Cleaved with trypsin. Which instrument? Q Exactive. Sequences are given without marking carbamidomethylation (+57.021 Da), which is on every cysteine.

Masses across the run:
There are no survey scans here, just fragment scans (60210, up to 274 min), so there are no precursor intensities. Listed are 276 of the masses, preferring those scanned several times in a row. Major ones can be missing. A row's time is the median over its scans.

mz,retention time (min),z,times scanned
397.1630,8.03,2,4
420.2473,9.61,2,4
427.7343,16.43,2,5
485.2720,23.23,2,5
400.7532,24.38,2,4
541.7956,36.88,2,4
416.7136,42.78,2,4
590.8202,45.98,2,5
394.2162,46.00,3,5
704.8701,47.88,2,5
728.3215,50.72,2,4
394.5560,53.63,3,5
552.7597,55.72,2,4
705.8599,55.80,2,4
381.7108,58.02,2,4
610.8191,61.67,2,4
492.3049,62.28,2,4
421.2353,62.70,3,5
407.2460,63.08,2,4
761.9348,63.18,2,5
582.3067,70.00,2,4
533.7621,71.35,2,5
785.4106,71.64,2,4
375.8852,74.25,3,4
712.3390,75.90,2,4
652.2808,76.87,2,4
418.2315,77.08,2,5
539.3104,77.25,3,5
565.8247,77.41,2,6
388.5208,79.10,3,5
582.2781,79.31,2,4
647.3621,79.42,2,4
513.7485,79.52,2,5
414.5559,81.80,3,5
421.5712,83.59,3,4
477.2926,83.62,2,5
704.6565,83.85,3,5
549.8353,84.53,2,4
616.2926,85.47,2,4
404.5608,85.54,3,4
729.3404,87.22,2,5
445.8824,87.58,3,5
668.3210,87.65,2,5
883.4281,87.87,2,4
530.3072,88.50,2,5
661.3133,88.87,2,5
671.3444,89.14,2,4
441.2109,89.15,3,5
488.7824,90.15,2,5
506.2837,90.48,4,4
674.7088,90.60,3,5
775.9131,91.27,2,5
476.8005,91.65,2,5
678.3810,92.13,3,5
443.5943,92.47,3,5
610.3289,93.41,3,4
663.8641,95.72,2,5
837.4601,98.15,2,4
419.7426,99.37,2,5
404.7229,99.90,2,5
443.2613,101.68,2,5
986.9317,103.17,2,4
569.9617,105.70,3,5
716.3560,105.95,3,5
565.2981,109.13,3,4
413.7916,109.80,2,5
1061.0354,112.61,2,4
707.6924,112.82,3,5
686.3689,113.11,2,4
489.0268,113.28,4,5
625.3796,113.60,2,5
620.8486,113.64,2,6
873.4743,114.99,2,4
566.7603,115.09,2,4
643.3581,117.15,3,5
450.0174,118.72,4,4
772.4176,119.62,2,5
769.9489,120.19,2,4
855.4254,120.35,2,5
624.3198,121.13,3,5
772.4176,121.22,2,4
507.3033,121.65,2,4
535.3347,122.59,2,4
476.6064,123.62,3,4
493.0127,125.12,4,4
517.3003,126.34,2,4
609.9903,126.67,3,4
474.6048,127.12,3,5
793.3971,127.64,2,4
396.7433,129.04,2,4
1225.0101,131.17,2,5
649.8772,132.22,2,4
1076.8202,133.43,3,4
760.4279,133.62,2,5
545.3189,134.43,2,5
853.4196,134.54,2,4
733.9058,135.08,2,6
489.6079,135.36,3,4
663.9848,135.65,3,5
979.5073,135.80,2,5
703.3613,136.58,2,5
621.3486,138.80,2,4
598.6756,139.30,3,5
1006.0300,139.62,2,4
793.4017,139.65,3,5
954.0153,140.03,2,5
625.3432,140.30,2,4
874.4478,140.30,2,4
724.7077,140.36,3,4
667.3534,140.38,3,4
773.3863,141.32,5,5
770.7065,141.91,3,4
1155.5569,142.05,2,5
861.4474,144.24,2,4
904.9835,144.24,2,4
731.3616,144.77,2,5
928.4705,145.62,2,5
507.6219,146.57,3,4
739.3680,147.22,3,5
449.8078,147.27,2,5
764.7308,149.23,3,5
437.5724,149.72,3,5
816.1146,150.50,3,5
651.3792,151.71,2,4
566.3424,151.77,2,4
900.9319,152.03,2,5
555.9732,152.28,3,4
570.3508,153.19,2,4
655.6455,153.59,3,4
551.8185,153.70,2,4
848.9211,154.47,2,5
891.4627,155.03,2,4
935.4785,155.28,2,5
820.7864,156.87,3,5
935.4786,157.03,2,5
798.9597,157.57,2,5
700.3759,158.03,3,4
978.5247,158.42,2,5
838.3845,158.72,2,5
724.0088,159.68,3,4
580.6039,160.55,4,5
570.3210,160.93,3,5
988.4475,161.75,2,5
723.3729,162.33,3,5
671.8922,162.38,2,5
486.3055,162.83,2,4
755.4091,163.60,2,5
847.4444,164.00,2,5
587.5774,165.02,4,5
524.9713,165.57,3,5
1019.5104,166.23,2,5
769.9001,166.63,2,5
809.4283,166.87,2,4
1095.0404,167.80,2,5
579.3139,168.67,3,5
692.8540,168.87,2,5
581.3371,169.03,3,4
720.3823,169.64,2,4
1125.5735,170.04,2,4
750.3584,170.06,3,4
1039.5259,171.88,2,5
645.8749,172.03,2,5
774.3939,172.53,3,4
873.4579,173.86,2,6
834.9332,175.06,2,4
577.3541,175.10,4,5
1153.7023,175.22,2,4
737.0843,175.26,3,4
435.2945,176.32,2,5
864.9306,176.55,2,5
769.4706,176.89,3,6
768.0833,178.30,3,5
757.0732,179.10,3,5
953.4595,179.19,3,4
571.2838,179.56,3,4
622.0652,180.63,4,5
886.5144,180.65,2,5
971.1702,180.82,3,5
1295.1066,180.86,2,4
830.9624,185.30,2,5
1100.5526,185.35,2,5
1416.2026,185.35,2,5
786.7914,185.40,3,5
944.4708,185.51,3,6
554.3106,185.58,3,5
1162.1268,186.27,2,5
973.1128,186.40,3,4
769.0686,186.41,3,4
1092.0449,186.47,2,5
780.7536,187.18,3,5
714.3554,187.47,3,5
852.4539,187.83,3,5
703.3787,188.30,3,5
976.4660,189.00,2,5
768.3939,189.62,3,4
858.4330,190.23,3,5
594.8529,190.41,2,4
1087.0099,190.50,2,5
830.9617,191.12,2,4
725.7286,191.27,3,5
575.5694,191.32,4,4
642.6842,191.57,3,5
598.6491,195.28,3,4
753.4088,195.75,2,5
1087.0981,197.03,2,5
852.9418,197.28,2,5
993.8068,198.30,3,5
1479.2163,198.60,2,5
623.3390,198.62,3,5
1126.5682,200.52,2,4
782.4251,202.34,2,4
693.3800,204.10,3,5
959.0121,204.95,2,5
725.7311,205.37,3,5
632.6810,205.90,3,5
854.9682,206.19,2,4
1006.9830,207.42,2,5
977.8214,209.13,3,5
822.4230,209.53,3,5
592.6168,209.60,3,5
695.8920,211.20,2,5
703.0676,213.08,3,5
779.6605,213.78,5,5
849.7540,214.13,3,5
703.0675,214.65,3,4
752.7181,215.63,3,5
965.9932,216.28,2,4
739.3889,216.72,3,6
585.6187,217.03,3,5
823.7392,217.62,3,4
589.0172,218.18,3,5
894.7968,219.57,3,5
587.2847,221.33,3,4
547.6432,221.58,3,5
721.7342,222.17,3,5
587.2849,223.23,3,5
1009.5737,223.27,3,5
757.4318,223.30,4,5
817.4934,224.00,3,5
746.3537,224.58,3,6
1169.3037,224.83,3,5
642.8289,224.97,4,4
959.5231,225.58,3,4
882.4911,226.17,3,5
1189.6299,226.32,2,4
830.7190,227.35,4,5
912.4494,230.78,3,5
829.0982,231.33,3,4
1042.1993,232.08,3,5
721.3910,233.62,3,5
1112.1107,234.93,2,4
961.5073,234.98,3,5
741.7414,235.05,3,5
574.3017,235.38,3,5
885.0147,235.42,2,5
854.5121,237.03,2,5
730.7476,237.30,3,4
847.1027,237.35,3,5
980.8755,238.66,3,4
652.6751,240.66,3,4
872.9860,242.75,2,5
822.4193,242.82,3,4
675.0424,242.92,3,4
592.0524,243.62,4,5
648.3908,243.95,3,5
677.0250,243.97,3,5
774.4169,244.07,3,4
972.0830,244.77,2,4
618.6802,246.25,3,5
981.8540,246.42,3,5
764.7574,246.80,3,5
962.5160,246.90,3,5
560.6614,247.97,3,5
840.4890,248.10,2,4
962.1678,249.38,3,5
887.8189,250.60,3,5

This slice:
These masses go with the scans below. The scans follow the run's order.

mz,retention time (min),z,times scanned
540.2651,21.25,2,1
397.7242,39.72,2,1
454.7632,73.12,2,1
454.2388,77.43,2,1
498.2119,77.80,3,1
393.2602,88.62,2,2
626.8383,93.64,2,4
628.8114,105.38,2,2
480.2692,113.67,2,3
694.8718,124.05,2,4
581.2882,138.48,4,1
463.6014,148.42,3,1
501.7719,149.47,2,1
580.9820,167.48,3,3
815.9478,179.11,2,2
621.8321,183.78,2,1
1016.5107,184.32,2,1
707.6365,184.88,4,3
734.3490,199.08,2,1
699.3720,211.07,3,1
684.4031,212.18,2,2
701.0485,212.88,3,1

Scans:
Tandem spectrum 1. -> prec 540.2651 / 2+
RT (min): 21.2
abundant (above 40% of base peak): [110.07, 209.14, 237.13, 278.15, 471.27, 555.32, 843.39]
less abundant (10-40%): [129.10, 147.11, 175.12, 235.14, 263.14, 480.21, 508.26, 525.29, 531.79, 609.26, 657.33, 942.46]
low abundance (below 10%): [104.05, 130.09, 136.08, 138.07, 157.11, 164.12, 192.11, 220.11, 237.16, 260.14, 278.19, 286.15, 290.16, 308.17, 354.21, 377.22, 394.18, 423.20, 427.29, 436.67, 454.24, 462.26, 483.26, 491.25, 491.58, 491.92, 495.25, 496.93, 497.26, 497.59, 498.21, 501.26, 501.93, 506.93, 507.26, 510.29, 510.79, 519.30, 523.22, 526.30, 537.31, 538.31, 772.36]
Peak labels: y1 +R = 175.12 | y4 +PAQ = 471.27 | y6 +AD = 657.33 | y7 +D = 772.36 | y8 +A = 843.39 | y9 +V = 942.46 | b2 +HV = 237.13 | b3 +A = 308.17 | b4 +D = 423.20 | b6 +AD = 609.26 | y1-H2O = 157.11 | y2-NH3 = 286.15 | y4-NH3 = 454.24 | b3-H2O = 290.16 | a2 = 209.14 | imm(H) = 110.07
Top hit: HVADADPAQR
Confidence: 99%
Next best: n/a

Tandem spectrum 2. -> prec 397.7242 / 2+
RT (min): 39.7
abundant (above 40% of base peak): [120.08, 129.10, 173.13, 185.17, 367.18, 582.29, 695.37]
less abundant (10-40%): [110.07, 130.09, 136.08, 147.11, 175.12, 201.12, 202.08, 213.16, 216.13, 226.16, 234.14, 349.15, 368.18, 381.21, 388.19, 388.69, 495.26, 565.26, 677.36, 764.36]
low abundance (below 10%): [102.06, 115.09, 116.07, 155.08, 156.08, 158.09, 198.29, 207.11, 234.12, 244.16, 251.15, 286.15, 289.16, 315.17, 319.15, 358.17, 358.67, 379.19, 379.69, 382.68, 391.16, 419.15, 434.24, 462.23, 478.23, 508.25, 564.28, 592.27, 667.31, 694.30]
Peak labels: y1 +K = 147.11 | y2 +S = 234.14 | y3 +F = 381.21 | y4 +N = 495.26 | y5 +S = 582.29 | y6 +L = 695.37 | b2 +VL = 213.16 | y1-H2O = 129.10 | y1-NH3 = 130.09 | y2-H2O = 216.13 | y4-NH3 = 478.23 | y5-H2O = 564.28 | y5-NH3 = 565.26 | y6-H2O = 677.36 | a2 = 185.17 | int LS-CO = 173.13 | int LS = 201.12 | int SN = 202.08 | int LSN = 315.17 | int SNF = 349.15 | int LSNF = 462.23 | imm(F) = 120.08
Top hit: VLSNFSK
Confidence: 98%
Next best: n/a

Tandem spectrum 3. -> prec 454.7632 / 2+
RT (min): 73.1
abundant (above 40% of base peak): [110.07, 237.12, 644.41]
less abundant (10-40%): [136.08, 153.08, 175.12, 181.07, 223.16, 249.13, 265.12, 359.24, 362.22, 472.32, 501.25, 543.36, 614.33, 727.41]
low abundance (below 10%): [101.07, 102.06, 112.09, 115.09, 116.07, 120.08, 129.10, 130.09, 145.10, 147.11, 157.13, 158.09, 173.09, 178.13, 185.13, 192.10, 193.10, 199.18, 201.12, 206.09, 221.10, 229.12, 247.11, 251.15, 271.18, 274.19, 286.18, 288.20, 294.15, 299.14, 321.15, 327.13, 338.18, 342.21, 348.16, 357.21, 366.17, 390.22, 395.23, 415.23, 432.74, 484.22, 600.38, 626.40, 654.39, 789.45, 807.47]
Peak labels: y1 +R = 175.12 | y2 +L = 288.20 | y3 +A = 359.24 | y4 +L = 472.32 | y5 +A = 543.36 | y6 +T = 644.41 | y7 +Y = 807.47 | b2 +TY = 265.12 | b3 +T = 366.17 | y1-NH3 = 158.09 | y2-NH3 = 271.18 | y3-NH3 = 342.21 | y6-H2O = 626.40 | y7-H2O = 789.45 | y7-H2O++ = 395.23 | b2-H2O = 247.11 | b3-H2O = 348.16 | a2 = 237.12 | int TA-CO = 145.10 | int AL-CO = 157.13 | int TA = 173.09 | int AL = 185.13 | int TAL = 286.18 | imm(R-NH3) = 112.09 | imm(Y) = 136.08
Top hit: TYTALALR
Confidence: 99%
Next best: n/a

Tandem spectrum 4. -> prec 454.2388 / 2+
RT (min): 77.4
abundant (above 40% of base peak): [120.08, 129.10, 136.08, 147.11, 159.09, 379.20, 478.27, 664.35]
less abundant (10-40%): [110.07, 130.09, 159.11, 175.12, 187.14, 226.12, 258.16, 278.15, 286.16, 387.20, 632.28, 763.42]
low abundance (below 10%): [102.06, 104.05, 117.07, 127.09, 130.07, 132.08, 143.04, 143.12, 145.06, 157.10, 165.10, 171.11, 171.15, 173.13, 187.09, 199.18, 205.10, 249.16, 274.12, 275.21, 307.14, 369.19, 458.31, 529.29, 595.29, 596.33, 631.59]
Peak labels: y1 +K = 147.11 | y2 +M = 278.15 | y3 +T = 379.20 | y4 +V = 478.27 | y5 +W = 664.35 | y6 +V = 763.42 | b2 +GS = 145.06 | y1-H2O = 129.10 | y1-NH3 = 130.09 | b3-H2O = 226.12 | a2 = 117.07 | int VW-CO = 258.16 | int VW = 286.16 | int WVT-H2O = 369.19 | int WVT = 387.20 | imm(M) = 104.05 | imm(W) = 159.09
Top hit: GSVWVTMK
Confidence: 99%
Next best: n/a

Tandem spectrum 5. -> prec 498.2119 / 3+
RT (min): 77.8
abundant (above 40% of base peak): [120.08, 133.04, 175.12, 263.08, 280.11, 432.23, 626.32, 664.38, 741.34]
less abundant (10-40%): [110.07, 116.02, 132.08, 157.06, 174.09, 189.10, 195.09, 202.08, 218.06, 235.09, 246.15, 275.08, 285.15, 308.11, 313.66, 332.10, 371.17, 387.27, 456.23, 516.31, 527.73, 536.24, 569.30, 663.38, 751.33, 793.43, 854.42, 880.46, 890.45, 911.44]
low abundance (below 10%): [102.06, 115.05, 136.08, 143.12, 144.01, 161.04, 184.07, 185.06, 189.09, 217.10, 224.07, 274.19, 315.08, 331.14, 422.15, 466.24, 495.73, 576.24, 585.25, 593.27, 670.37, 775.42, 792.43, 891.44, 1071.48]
Peak labels: y1 +R = 175.12 | y2 +A = 246.15 | y3 +W = 432.23 | y4 +H = 569.30 | y4++ = 285.15 | y5 +G = 626.32 | y5++ = 313.66 | y6 +D = 741.34 | y6++ = 371.17 | y7 +I = 854.42 | y8 +G = 911.44 | y8++ = 456.23 | y9 +C = 1071.48 | y9++ = 536.24 | y10++ +N = 593.27 | b2 +CF = 308.11 | b3 +N = 422.15 | y9-NH3++ = 527.73 | a1 = 133.04 | a2 = 280.11 | int GH = 195.09 | int CG = 218.06 | int NC = 275.08 | int NCG = 332.10 | imm(H) = 110.07 | imm(F) = 120.08
Top hit: CFNCGIDGHWAR
Confidence: 99%
Next best: n/a

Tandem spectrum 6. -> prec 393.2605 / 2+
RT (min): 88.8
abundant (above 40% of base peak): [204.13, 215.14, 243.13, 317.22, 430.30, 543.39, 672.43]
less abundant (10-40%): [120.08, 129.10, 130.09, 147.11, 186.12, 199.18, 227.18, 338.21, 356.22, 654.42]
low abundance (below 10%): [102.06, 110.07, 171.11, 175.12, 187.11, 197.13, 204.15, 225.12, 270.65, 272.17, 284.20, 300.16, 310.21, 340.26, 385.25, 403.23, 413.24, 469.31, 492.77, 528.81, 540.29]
Peak labels: y1 +K = 147.11 | y2 +G = 204.13 | y3 +L = 317.22 | y4 +I = 430.30 | y5 +I = 543.39 | y6 +E = 672.43 | b2 +IE = 243.13 | b3 +I = 356.22 | y1-H2O = 129.10 | y1-NH3 = 130.09 | y2-H2O = 186.12 | y2-NH3 = 187.11 | y6-H2O = 654.42 | b2-H2O = 225.12 | b3-H2O = 338.21 | a2 = 215.14 | int LG = 171.11 | int II-CO = 199.18 | int II = 227.18 | int ILG = 284.20 | imm(E) = 102.06
Top hit: IEIILGK
Confidence: 65%
Next best: IEILLGK (25%); LEIILGK (5%)

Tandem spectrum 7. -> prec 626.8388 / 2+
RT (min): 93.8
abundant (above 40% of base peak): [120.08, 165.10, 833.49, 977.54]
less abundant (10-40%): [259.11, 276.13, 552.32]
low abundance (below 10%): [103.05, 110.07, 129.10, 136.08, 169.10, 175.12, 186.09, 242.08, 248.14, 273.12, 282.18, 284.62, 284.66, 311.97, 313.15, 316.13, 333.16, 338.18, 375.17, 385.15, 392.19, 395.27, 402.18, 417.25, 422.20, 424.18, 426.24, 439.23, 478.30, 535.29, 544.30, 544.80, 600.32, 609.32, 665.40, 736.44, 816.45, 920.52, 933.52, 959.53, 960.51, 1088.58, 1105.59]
Peak labels: y1 +R = 175.12 | y2 +Y = 338.18 | y3 +T = 439.23 | y4 +I = 552.32 | y5 +I = 665.40 | y6 +A = 736.44 | y7 +P = 833.49 | y7++ = 417.25 | y8 +S = 920.52 | y9 +G = 977.54 | y10 +Q = 1105.59 | b2 +FQ = 276.13 | b3 +G = 333.16 | y3-NH3 = 422.20 | y4-NH3 = 535.29 | y7-NH3 = 816.45 | y9-H2O = 959.53 | y9-NH3 = 960.51 | y10-NH3 = 1088.58 | y10-H2O++ = 544.30 | b2-NH3 = 259.11 | b3-NH3 = 316.13 | b4-H2O = 402.18 | a2 = 248.14 | int PA = 169.10 | int QG = 186.09 | int QGS = 273.12 | int PAI = 282.18 | int GSPA = 313.15 | int PAII = 395.27 | imm(F) = 120.08 | imm(Y) = 136.08 | y10-H2O++ 13C = 544.80
Top hit: FQGSPAIITYR
Confidence: 99%
Next best: n/a

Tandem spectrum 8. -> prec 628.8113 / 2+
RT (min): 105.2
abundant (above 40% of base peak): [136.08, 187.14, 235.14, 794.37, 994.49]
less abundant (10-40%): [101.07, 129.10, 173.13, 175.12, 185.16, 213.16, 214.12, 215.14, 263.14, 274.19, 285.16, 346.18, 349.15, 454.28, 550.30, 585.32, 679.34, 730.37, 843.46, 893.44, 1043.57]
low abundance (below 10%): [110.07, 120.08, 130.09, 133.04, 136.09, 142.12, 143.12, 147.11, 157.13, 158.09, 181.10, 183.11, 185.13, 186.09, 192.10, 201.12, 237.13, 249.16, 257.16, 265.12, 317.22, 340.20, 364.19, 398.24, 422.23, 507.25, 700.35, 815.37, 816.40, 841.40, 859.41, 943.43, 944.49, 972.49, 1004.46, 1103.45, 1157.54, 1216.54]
Peak labels: y1 +R = 175.12 | y2 +V = 274.19 | y4 +FE = 550.30 | y5 +E = 679.34 | y6 +D = 794.37 | y7 +V = 893.44 | y8 +T = 994.49 | y9 +Y = 1157.54 | b2 +VY = 263.14 | b3 +T = 364.19 | y1-NH3 = 158.09 | y2-NH3 = 257.16 | b3-H2O = 346.18 | a2 = 235.14 | int TV-CO = 173.13 | int TV-H2O = 183.11 | int TV = 201.12 | int YT = 265.12 | imm(F) = 120.08 | imm(Y) = 136.08
Top hit: VYTVDEFEVR
Confidence: 99%
Next best: n/a

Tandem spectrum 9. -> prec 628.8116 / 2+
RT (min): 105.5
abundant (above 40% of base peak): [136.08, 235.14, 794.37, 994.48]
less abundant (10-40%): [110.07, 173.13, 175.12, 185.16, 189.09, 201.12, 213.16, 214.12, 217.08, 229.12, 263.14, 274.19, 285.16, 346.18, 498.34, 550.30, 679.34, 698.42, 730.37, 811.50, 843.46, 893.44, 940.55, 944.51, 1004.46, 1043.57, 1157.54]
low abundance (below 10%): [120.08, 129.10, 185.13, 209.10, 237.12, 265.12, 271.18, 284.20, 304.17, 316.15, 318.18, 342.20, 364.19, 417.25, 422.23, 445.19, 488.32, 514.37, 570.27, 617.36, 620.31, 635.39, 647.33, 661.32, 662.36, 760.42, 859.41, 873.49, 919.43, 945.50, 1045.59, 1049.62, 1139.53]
Same precursor as scan 8 and at about the same time. Shared peaks include scan 8's y1, y2, y4, y5, y6, y7, y8 and y9.
Peak labels: y1 +R = 175.12 | y2 +V = 274.19 | y4 +FE = 550.30 | y5 +E = 679.34 | y6 +D = 794.37 | y7 +V = 893.44 | y8 +T = 994.48 | y9 +Y = 1157.54 | b2 +VY = 263.14 | b3 +T = 364.19 | y9-H2O = 1139.53 | y9-H2O++ = 570.27 | b3-H2O = 346.18 | a2 = 235.14 | int TV-CO = 173.13 | int TV = 201.12 | int EV = 229.12 | int YT-CO = 237.12 | int YT = 265.12 | int TVD = 316.15 | int TVDE = 445.19 | imm(F) = 120.08 | imm(Y) = 136.08
Top hit: VYTVDEFEVR
Confidence: 99%
Next best: n/a

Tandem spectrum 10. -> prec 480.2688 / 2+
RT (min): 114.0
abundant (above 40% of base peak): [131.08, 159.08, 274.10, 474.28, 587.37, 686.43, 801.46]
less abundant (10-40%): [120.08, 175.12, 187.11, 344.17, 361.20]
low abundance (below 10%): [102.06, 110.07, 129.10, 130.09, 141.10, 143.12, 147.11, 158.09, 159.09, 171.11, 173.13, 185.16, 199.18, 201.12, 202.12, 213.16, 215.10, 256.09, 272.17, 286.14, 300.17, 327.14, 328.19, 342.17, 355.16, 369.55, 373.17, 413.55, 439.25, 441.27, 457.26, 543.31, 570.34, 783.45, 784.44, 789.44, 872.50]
Peak labels: y1 +R = 175.12 | y2 +W = 361.20 | y3 +L = 474.28 | y4 +L = 587.37 | y5 +V = 686.43 | y6 +D = 801.46 | y7 +A = 872.50 | b2 +SA = 159.08 | b3 +D = 274.10 | b4 +V = 373.17 | y1-NH3 = 158.09 | y2-NH3 = 344.17 | y3-NH3 = 457.26 | y4-NH3 = 570.34 | y6-H2O = 783.45 | y6-NH3 = 784.44 | b3-H2O = 256.09 | b4-H2O = 355.16 | a2 = 131.08 | int VL-CO = 185.16 | int DV-CO = 187.11 | int VL = 213.16 | int DV = 215.10 | int LW-CO = 272.17 | int ADV = 286.14 | int LW = 300.17 | int DVL = 328.19 | int DVLL = 441.27 | imm(W) = 159.09
Top hit: SADVLLWR
Confidence: 99%
Next best: n/a

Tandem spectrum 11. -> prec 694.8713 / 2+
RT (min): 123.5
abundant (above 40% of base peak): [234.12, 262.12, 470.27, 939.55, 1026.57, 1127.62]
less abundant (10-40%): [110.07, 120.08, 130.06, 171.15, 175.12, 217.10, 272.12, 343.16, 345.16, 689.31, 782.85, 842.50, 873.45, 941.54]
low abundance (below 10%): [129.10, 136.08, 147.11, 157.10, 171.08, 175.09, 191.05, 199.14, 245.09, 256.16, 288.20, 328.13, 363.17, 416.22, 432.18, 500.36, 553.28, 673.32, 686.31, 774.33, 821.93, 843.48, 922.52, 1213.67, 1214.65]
Peak labels: y1 +R = 175.12 | y2 +I = 288.20 | y4 +IV = 500.36 | y7 +PNM = 842.50 | y8 +P = 939.55 | y8++ = 470.27 | y9 +S = 1026.57 | y10 +T = 1127.62 | b2 +NF = 262.12 | b3 +T = 363.17 | y8-NH3 = 922.52 | b2-NH3 = 245.09 | b3-H2O = 345.16 | b4-H2O = 432.18 | a2 = 234.12 | int PPNMI = 553.28 | imm(F) = 120.08
Top hit: NFTSPPNMIVIR
Confidence: 99%
Next best: n/a

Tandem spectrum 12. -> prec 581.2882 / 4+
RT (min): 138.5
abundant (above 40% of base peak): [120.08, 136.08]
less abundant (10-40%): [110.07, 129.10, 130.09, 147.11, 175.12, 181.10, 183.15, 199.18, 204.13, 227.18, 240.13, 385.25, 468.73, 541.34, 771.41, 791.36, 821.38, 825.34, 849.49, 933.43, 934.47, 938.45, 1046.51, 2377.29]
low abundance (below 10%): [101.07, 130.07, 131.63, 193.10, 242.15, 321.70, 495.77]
Peak labels: none
Top hit: not identified

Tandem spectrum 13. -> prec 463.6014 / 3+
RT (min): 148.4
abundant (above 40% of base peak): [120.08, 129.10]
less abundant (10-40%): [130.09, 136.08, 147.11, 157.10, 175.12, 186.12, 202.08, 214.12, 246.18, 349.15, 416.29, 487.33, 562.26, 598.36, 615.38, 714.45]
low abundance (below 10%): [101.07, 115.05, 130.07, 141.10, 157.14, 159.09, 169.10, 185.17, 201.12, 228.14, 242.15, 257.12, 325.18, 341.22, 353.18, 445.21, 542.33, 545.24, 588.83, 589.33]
Peak labels: y1 +K = 147.11 | y2 +V = 246.18 | y4 +GI = 416.29 | y5 +A = 487.33 | y6 +Q = 615.38 | y7 +V = 714.45 | b2 +NV = 214.12 | b5 +SNF = 562.26 | y1-H2O = 129.10 | y1-NH3 = 130.09 | y6-NH3 = 598.36 | b5-NH3 = 545.24 | a2 = 186.12 | int SN = 202.08 | int VQ = 228.14 | int AGI = 242.15 | int QAG = 257.12 | int LVQ = 341.22 | int SNF = 349.15 | imm(Q) = 101.07 | imm(F) = 120.08
Top hit: NVSNFLVQAGIVK
Confidence: 99%
Next best: n/a

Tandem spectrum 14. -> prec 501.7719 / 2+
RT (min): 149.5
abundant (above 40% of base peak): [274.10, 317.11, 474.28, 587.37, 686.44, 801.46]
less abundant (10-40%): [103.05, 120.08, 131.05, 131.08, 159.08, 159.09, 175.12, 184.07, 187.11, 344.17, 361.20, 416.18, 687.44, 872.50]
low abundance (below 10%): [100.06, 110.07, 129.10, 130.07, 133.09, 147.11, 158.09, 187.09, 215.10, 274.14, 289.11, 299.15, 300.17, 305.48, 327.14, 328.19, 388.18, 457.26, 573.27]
Against scan 10, this peptide measures about 43.01 Da heavier. Recurring here: scan 10's y1, y2, y3, y4, y6 and y7. Moved by the same mass: scan 10's b3 to 317.11, b4 to 416.18.
Peak labels: y1 +R = 175.12 | y2 +W = 361.20 | y3 +L = 474.28 | y4 +L = 587.37 | y6 +DV = 801.46 | y7 +A = 872.50 | b1 +(carb)-S = 131.05 | b3 +AD = 317.11 | b4 +V = 416.18 | y1-NH3 = 158.09 | y2-NH3 = 344.17 | y3-NH3 = 457.26 | b2-H2O = 184.07 | a1 = 103.05 | a3 = 289.11 | a4 = 388.18 | int DV-CO = 187.11 | int DV = 215.10 | int LW = 300.17 | int DVL = 328.19 | imm(W) = 159.09
Top hit: (carb)-SADVLLWR
Confidence: 90%
Next best: n/a

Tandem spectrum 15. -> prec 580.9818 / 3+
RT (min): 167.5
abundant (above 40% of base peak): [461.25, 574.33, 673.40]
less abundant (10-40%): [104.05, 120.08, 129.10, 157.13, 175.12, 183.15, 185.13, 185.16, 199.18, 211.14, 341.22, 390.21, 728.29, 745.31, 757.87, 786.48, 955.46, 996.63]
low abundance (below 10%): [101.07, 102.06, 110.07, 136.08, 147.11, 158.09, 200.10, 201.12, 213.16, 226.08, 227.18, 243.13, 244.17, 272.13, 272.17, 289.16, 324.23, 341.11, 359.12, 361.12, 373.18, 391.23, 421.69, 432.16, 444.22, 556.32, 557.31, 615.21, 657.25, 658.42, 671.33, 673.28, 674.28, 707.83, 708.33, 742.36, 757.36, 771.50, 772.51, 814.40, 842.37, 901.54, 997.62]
Peak labels: y1 +R = 175.12 | y2 +N = 289.16 | y3 +T = 390.21 | y4 +A = 461.25 | y5 +I = 574.33 | y6 +V = 673.40 | y7 +L = 786.48 | y9 +PI = 996.63 | b2 +AL = 185.13 | b6 = 674.28 | b7 +A = 745.31 | b8 +P = 842.37 | b9 +I = 955.46 | y1-NH3 = 158.09 | y2-NH3 = 272.13 | y3-NH3 = 373.18 | y4-NH3 = 444.22 | y5-H2O = 556.32 | y5-NH3 = 557.31 | b6-NH3 = 657.25 | b7-NH3 = 728.29 | a2 = 157.13 | int PI-CO = 183.15 | int LV-CO = 185.16 | int IL-CO = 199.18 | int PI = 211.14 | int LV = 213.16 | int IL = 227.18 | int LE = 243.13 | int PIL = 324.23 | int END-H2O = 341.11 | int END = 359.12 | int NDM = 361.12 | imm(E) = 102.06 | imm(M) = 104.05
Top hit: ALENDMAPILVIATNR
Confidence: 99%
Next best: n/a

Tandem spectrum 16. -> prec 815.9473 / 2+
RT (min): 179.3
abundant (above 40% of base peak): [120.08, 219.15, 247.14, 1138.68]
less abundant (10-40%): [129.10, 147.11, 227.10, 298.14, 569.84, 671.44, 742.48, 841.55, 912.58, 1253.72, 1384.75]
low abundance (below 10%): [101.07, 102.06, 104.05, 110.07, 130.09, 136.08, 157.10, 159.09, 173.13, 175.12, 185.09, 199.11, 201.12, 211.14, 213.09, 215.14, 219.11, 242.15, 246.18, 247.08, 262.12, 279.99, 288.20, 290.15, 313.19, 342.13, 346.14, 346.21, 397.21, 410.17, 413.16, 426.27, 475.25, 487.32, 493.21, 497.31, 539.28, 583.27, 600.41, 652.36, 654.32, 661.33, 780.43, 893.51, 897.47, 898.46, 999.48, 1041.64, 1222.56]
Peak labels: y1 +K = 147.11 | y2 +V = 246.18 | y4 +QL = 487.32 | y5 +L = 600.41 | y6 +A = 671.44 | y7 +A = 742.48 | y8 +V = 841.55 | y9 +A = 912.58 | y10 +E = 1041.64 | y11 +P = 1138.68 | y11++ = 569.84 | y12 +D = 1253.72 | y13 +M = 1384.75 | b2 +FV = 247.14 | b4 +MD = 493.21 | y1-H2O = 129.10 | y1-NH3 = 130.09 | a2 = 219.15 | int DP-CO = 185.09 | int PE-CO = 199.11 | int DP = 213.09 | int PE = 227.10 | int LQ = 242.15 | int MD = 247.08 | int PEA = 298.14 | int ALQ = 313.19 | int DPE = 342.13 | int VMD = 346.14 | int PEAV = 397.21 | int DPEA = 413.16 | int ALQL = 426.27 | int PEAVAA = 539.28 | imm(Q) = 101.07 | imm(E) = 102.06 | imm(M) = 104.05 | imm(F) = 120.08
Top hit: FVMDPEAVAALQLVK
Confidence: 99%
Next best: n/a

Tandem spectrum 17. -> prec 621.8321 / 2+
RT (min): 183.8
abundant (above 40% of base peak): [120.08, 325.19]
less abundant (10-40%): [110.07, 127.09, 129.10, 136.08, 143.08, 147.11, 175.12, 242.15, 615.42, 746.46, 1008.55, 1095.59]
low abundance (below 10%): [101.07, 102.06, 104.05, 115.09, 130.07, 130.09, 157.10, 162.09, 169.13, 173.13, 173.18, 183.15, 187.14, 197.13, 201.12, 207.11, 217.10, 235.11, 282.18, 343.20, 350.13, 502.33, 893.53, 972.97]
Peak labels: y1 +R = 175.12 | y4 +TIL = 502.33 | y5 +L = 615.42 | y6 +M = 746.46 | y7 +F = 893.53 | y8 +D = 1008.55 | y9 +S = 1095.59 | b2 +FS = 235.11 | b3 +D = 350.13 | b2-H2O = 217.10 | a2 = 207.11 | imm(M) = 104.05 | imm(F) = 120.08
Top hit: FSDFMLTILR
Confidence: 99%
Next best: n/a

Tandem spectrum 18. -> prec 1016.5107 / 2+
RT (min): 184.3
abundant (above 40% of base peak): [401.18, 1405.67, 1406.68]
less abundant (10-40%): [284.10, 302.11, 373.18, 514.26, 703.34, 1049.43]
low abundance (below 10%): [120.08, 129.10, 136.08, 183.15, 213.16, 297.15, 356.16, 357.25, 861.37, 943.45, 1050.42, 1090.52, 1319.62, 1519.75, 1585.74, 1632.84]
Peak labels: y3 +PIK = 357.25 | y8 = 943.45 | y9 +F = 1090.52 | y12 +PFA = 1405.67 | y12++ = 703.34 | b3 +(carb)-GSN = 302.11 | b4 +V = 401.18 | b5 +L = 514.26 | y1-H2O = 129.10 | b3-H2O = 284.10 | a4 = 373.18 | int VL = 213.16 | imm(F) = 120.08 | y12 13C = 1406.68
Top hit: (carb)-GSNVLLPFAFHCTGMPIK
Confidence: 40%
Next best: n/a

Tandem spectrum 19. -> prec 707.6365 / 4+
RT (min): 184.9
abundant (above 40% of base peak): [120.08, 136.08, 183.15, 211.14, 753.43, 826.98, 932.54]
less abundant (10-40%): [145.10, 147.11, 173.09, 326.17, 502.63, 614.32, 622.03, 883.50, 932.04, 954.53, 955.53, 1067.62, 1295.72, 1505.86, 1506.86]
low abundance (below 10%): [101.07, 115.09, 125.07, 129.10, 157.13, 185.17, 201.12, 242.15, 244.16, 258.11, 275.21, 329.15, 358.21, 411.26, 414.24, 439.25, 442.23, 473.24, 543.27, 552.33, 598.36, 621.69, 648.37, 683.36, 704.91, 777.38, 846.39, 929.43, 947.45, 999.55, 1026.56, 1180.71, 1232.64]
Peak labels: none
Top hit: no reliable match

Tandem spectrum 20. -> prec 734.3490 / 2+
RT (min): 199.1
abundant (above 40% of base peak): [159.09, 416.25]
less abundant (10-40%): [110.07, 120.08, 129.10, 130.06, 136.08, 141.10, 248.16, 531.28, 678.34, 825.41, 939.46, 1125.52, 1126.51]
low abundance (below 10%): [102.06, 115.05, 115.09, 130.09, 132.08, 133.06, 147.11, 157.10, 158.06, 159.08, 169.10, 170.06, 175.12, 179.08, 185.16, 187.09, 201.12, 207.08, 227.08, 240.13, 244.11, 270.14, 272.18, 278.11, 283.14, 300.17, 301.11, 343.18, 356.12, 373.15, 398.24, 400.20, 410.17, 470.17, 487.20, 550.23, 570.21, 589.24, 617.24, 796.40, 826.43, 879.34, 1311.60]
Peak labels: y1 +K = 147.11 | y2 +T = 248.16 | y4 +PA = 416.25 | y5 +D = 531.28 | y6 +F = 678.34 | y7 +F = 825.41 | y8 +N = 939.46 | y10 +GE = 1125.52 | y11 +W = 1311.60 | b1 +(carb)-L = 157.10 | b2 +W = 343.18 | b3 +G = 400.20 | y1-NH3 = 130.09 | y4-H2O = 398.24 | a1 = 129.10 | int PA-CO = 141.10 | int PA = 169.10 | int WG = 244.11 | int PAT = 270.14 | int GEN = 301.11 | int WGE = 373.15 | int FFD = 410.17 | int WGEN = 487.20 | imm(E) = 102.06 | imm(F) = 120.08 | imm(W) = 159.09
Top hit: (carb)-LWGENFFDPATK
Confidence: 90%
Next best: n/a

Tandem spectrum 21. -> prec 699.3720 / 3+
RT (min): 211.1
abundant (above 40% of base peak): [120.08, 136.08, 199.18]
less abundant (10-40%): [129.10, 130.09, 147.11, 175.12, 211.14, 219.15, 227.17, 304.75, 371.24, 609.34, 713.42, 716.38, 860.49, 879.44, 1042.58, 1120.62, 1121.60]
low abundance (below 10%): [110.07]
Peak labels: y1 +R = 175.12 | y3 +PV = 371.24 | y6 +TLQ = 713.42 | y7 +F = 860.49 | y9 +PY = 1120.62 | y10++ +P = 609.34 | b2 +LP = 211.14 | b6 = 716.38 | b7 +Y = 879.44 | imm(F) = 120.08 | imm(Y) = 136.08
Top hit: LPPFFNYPPYFTLQPVR
Confidence: 99%
Next best: n/a

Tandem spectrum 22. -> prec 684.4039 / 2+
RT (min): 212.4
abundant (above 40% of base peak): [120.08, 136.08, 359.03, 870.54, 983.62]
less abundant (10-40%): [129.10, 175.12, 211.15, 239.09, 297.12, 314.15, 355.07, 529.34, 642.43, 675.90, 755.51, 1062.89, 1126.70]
Peak labels: y1 +R = 175.12 | y5 = 529.34 | y6 +L = 642.43 | y7 +L = 755.51 | y8 +D = 870.54 | y9 +L = 983.62 | b3 +QNA = 314.15 | b3-NH3 = 297.12 | parent-NH3++ = 675.90
Top hit: QNAALDLLAAIVR
Confidence: 99%
Next best: n/a

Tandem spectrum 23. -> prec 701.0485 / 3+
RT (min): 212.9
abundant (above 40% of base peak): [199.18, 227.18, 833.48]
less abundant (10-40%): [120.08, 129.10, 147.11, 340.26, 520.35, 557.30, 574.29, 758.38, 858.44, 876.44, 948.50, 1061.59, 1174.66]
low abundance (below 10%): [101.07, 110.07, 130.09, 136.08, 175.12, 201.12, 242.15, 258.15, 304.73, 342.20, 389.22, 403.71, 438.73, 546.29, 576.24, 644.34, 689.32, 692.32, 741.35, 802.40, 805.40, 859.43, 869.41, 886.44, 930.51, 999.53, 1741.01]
Peak labels: y1 +K = 147.11 | y3 +NQ = 389.22 | y5 +PA = 557.30 | y6 +S = 644.34 | y7 +N = 758.38 | y8 +Q = 886.44 | y9 +L = 999.53 | b6 = 692.32 | b7 +L = 805.40 | b8 +A = 876.44 | y1-H2O = 129.10 | y1-NH3 = 130.09 | y2-NH3 = 258.15 | y7-NH3 = 741.35 | y8-NH3 = 869.41 | b8-H2O = 858.44 | b8-NH3 = 859.43 | a1 = 101.07 | imm(Y) = 136.08
Top hit: QYASEILAILLQNSPANQK
Confidence: 99%
Next best: n/a
Looks chimeric with: LLLLDPTDFLIK, charge 2, m/z 700.92; its peaks: b2 = 227.18 | b3 = 340.26 | y4 = 520.35 | y7 = 833.48 | y8 = 948.50 | y9 = 1061.59

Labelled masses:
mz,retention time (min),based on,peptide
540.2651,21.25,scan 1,HVADADPAQR
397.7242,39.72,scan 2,VLSNFSK
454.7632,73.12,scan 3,TYTALALR
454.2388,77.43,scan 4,GSVWVTMK
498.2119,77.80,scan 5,CFNCGIDGHWAR
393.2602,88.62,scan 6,IEIILGK (I or L uncertain)
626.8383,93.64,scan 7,FQGSPAIITYR
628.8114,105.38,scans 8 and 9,VYTVDEFEVR
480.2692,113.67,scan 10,SADVLLWR
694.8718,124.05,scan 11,NFTSPPNMIVIR
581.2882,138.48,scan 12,no label
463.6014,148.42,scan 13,NVSNFLVQAGIVK
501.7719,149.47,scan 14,(carb)-SADVLLWR
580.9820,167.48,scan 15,ALENDMAPILVIATNR
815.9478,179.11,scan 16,FVMDPEAVAALQLVK
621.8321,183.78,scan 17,FSDFMLTILR
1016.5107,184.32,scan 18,(carb)-GSNVLLPFAFHCTGMPIK (only a guess)
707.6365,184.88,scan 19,no label
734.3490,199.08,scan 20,(carb)-LWGENFFDPATK
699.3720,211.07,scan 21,LPPFFNYPPYFTLQPVR
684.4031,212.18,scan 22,QNAALDLLAAIVR
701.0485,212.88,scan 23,QYASEILAILLQNSPANQK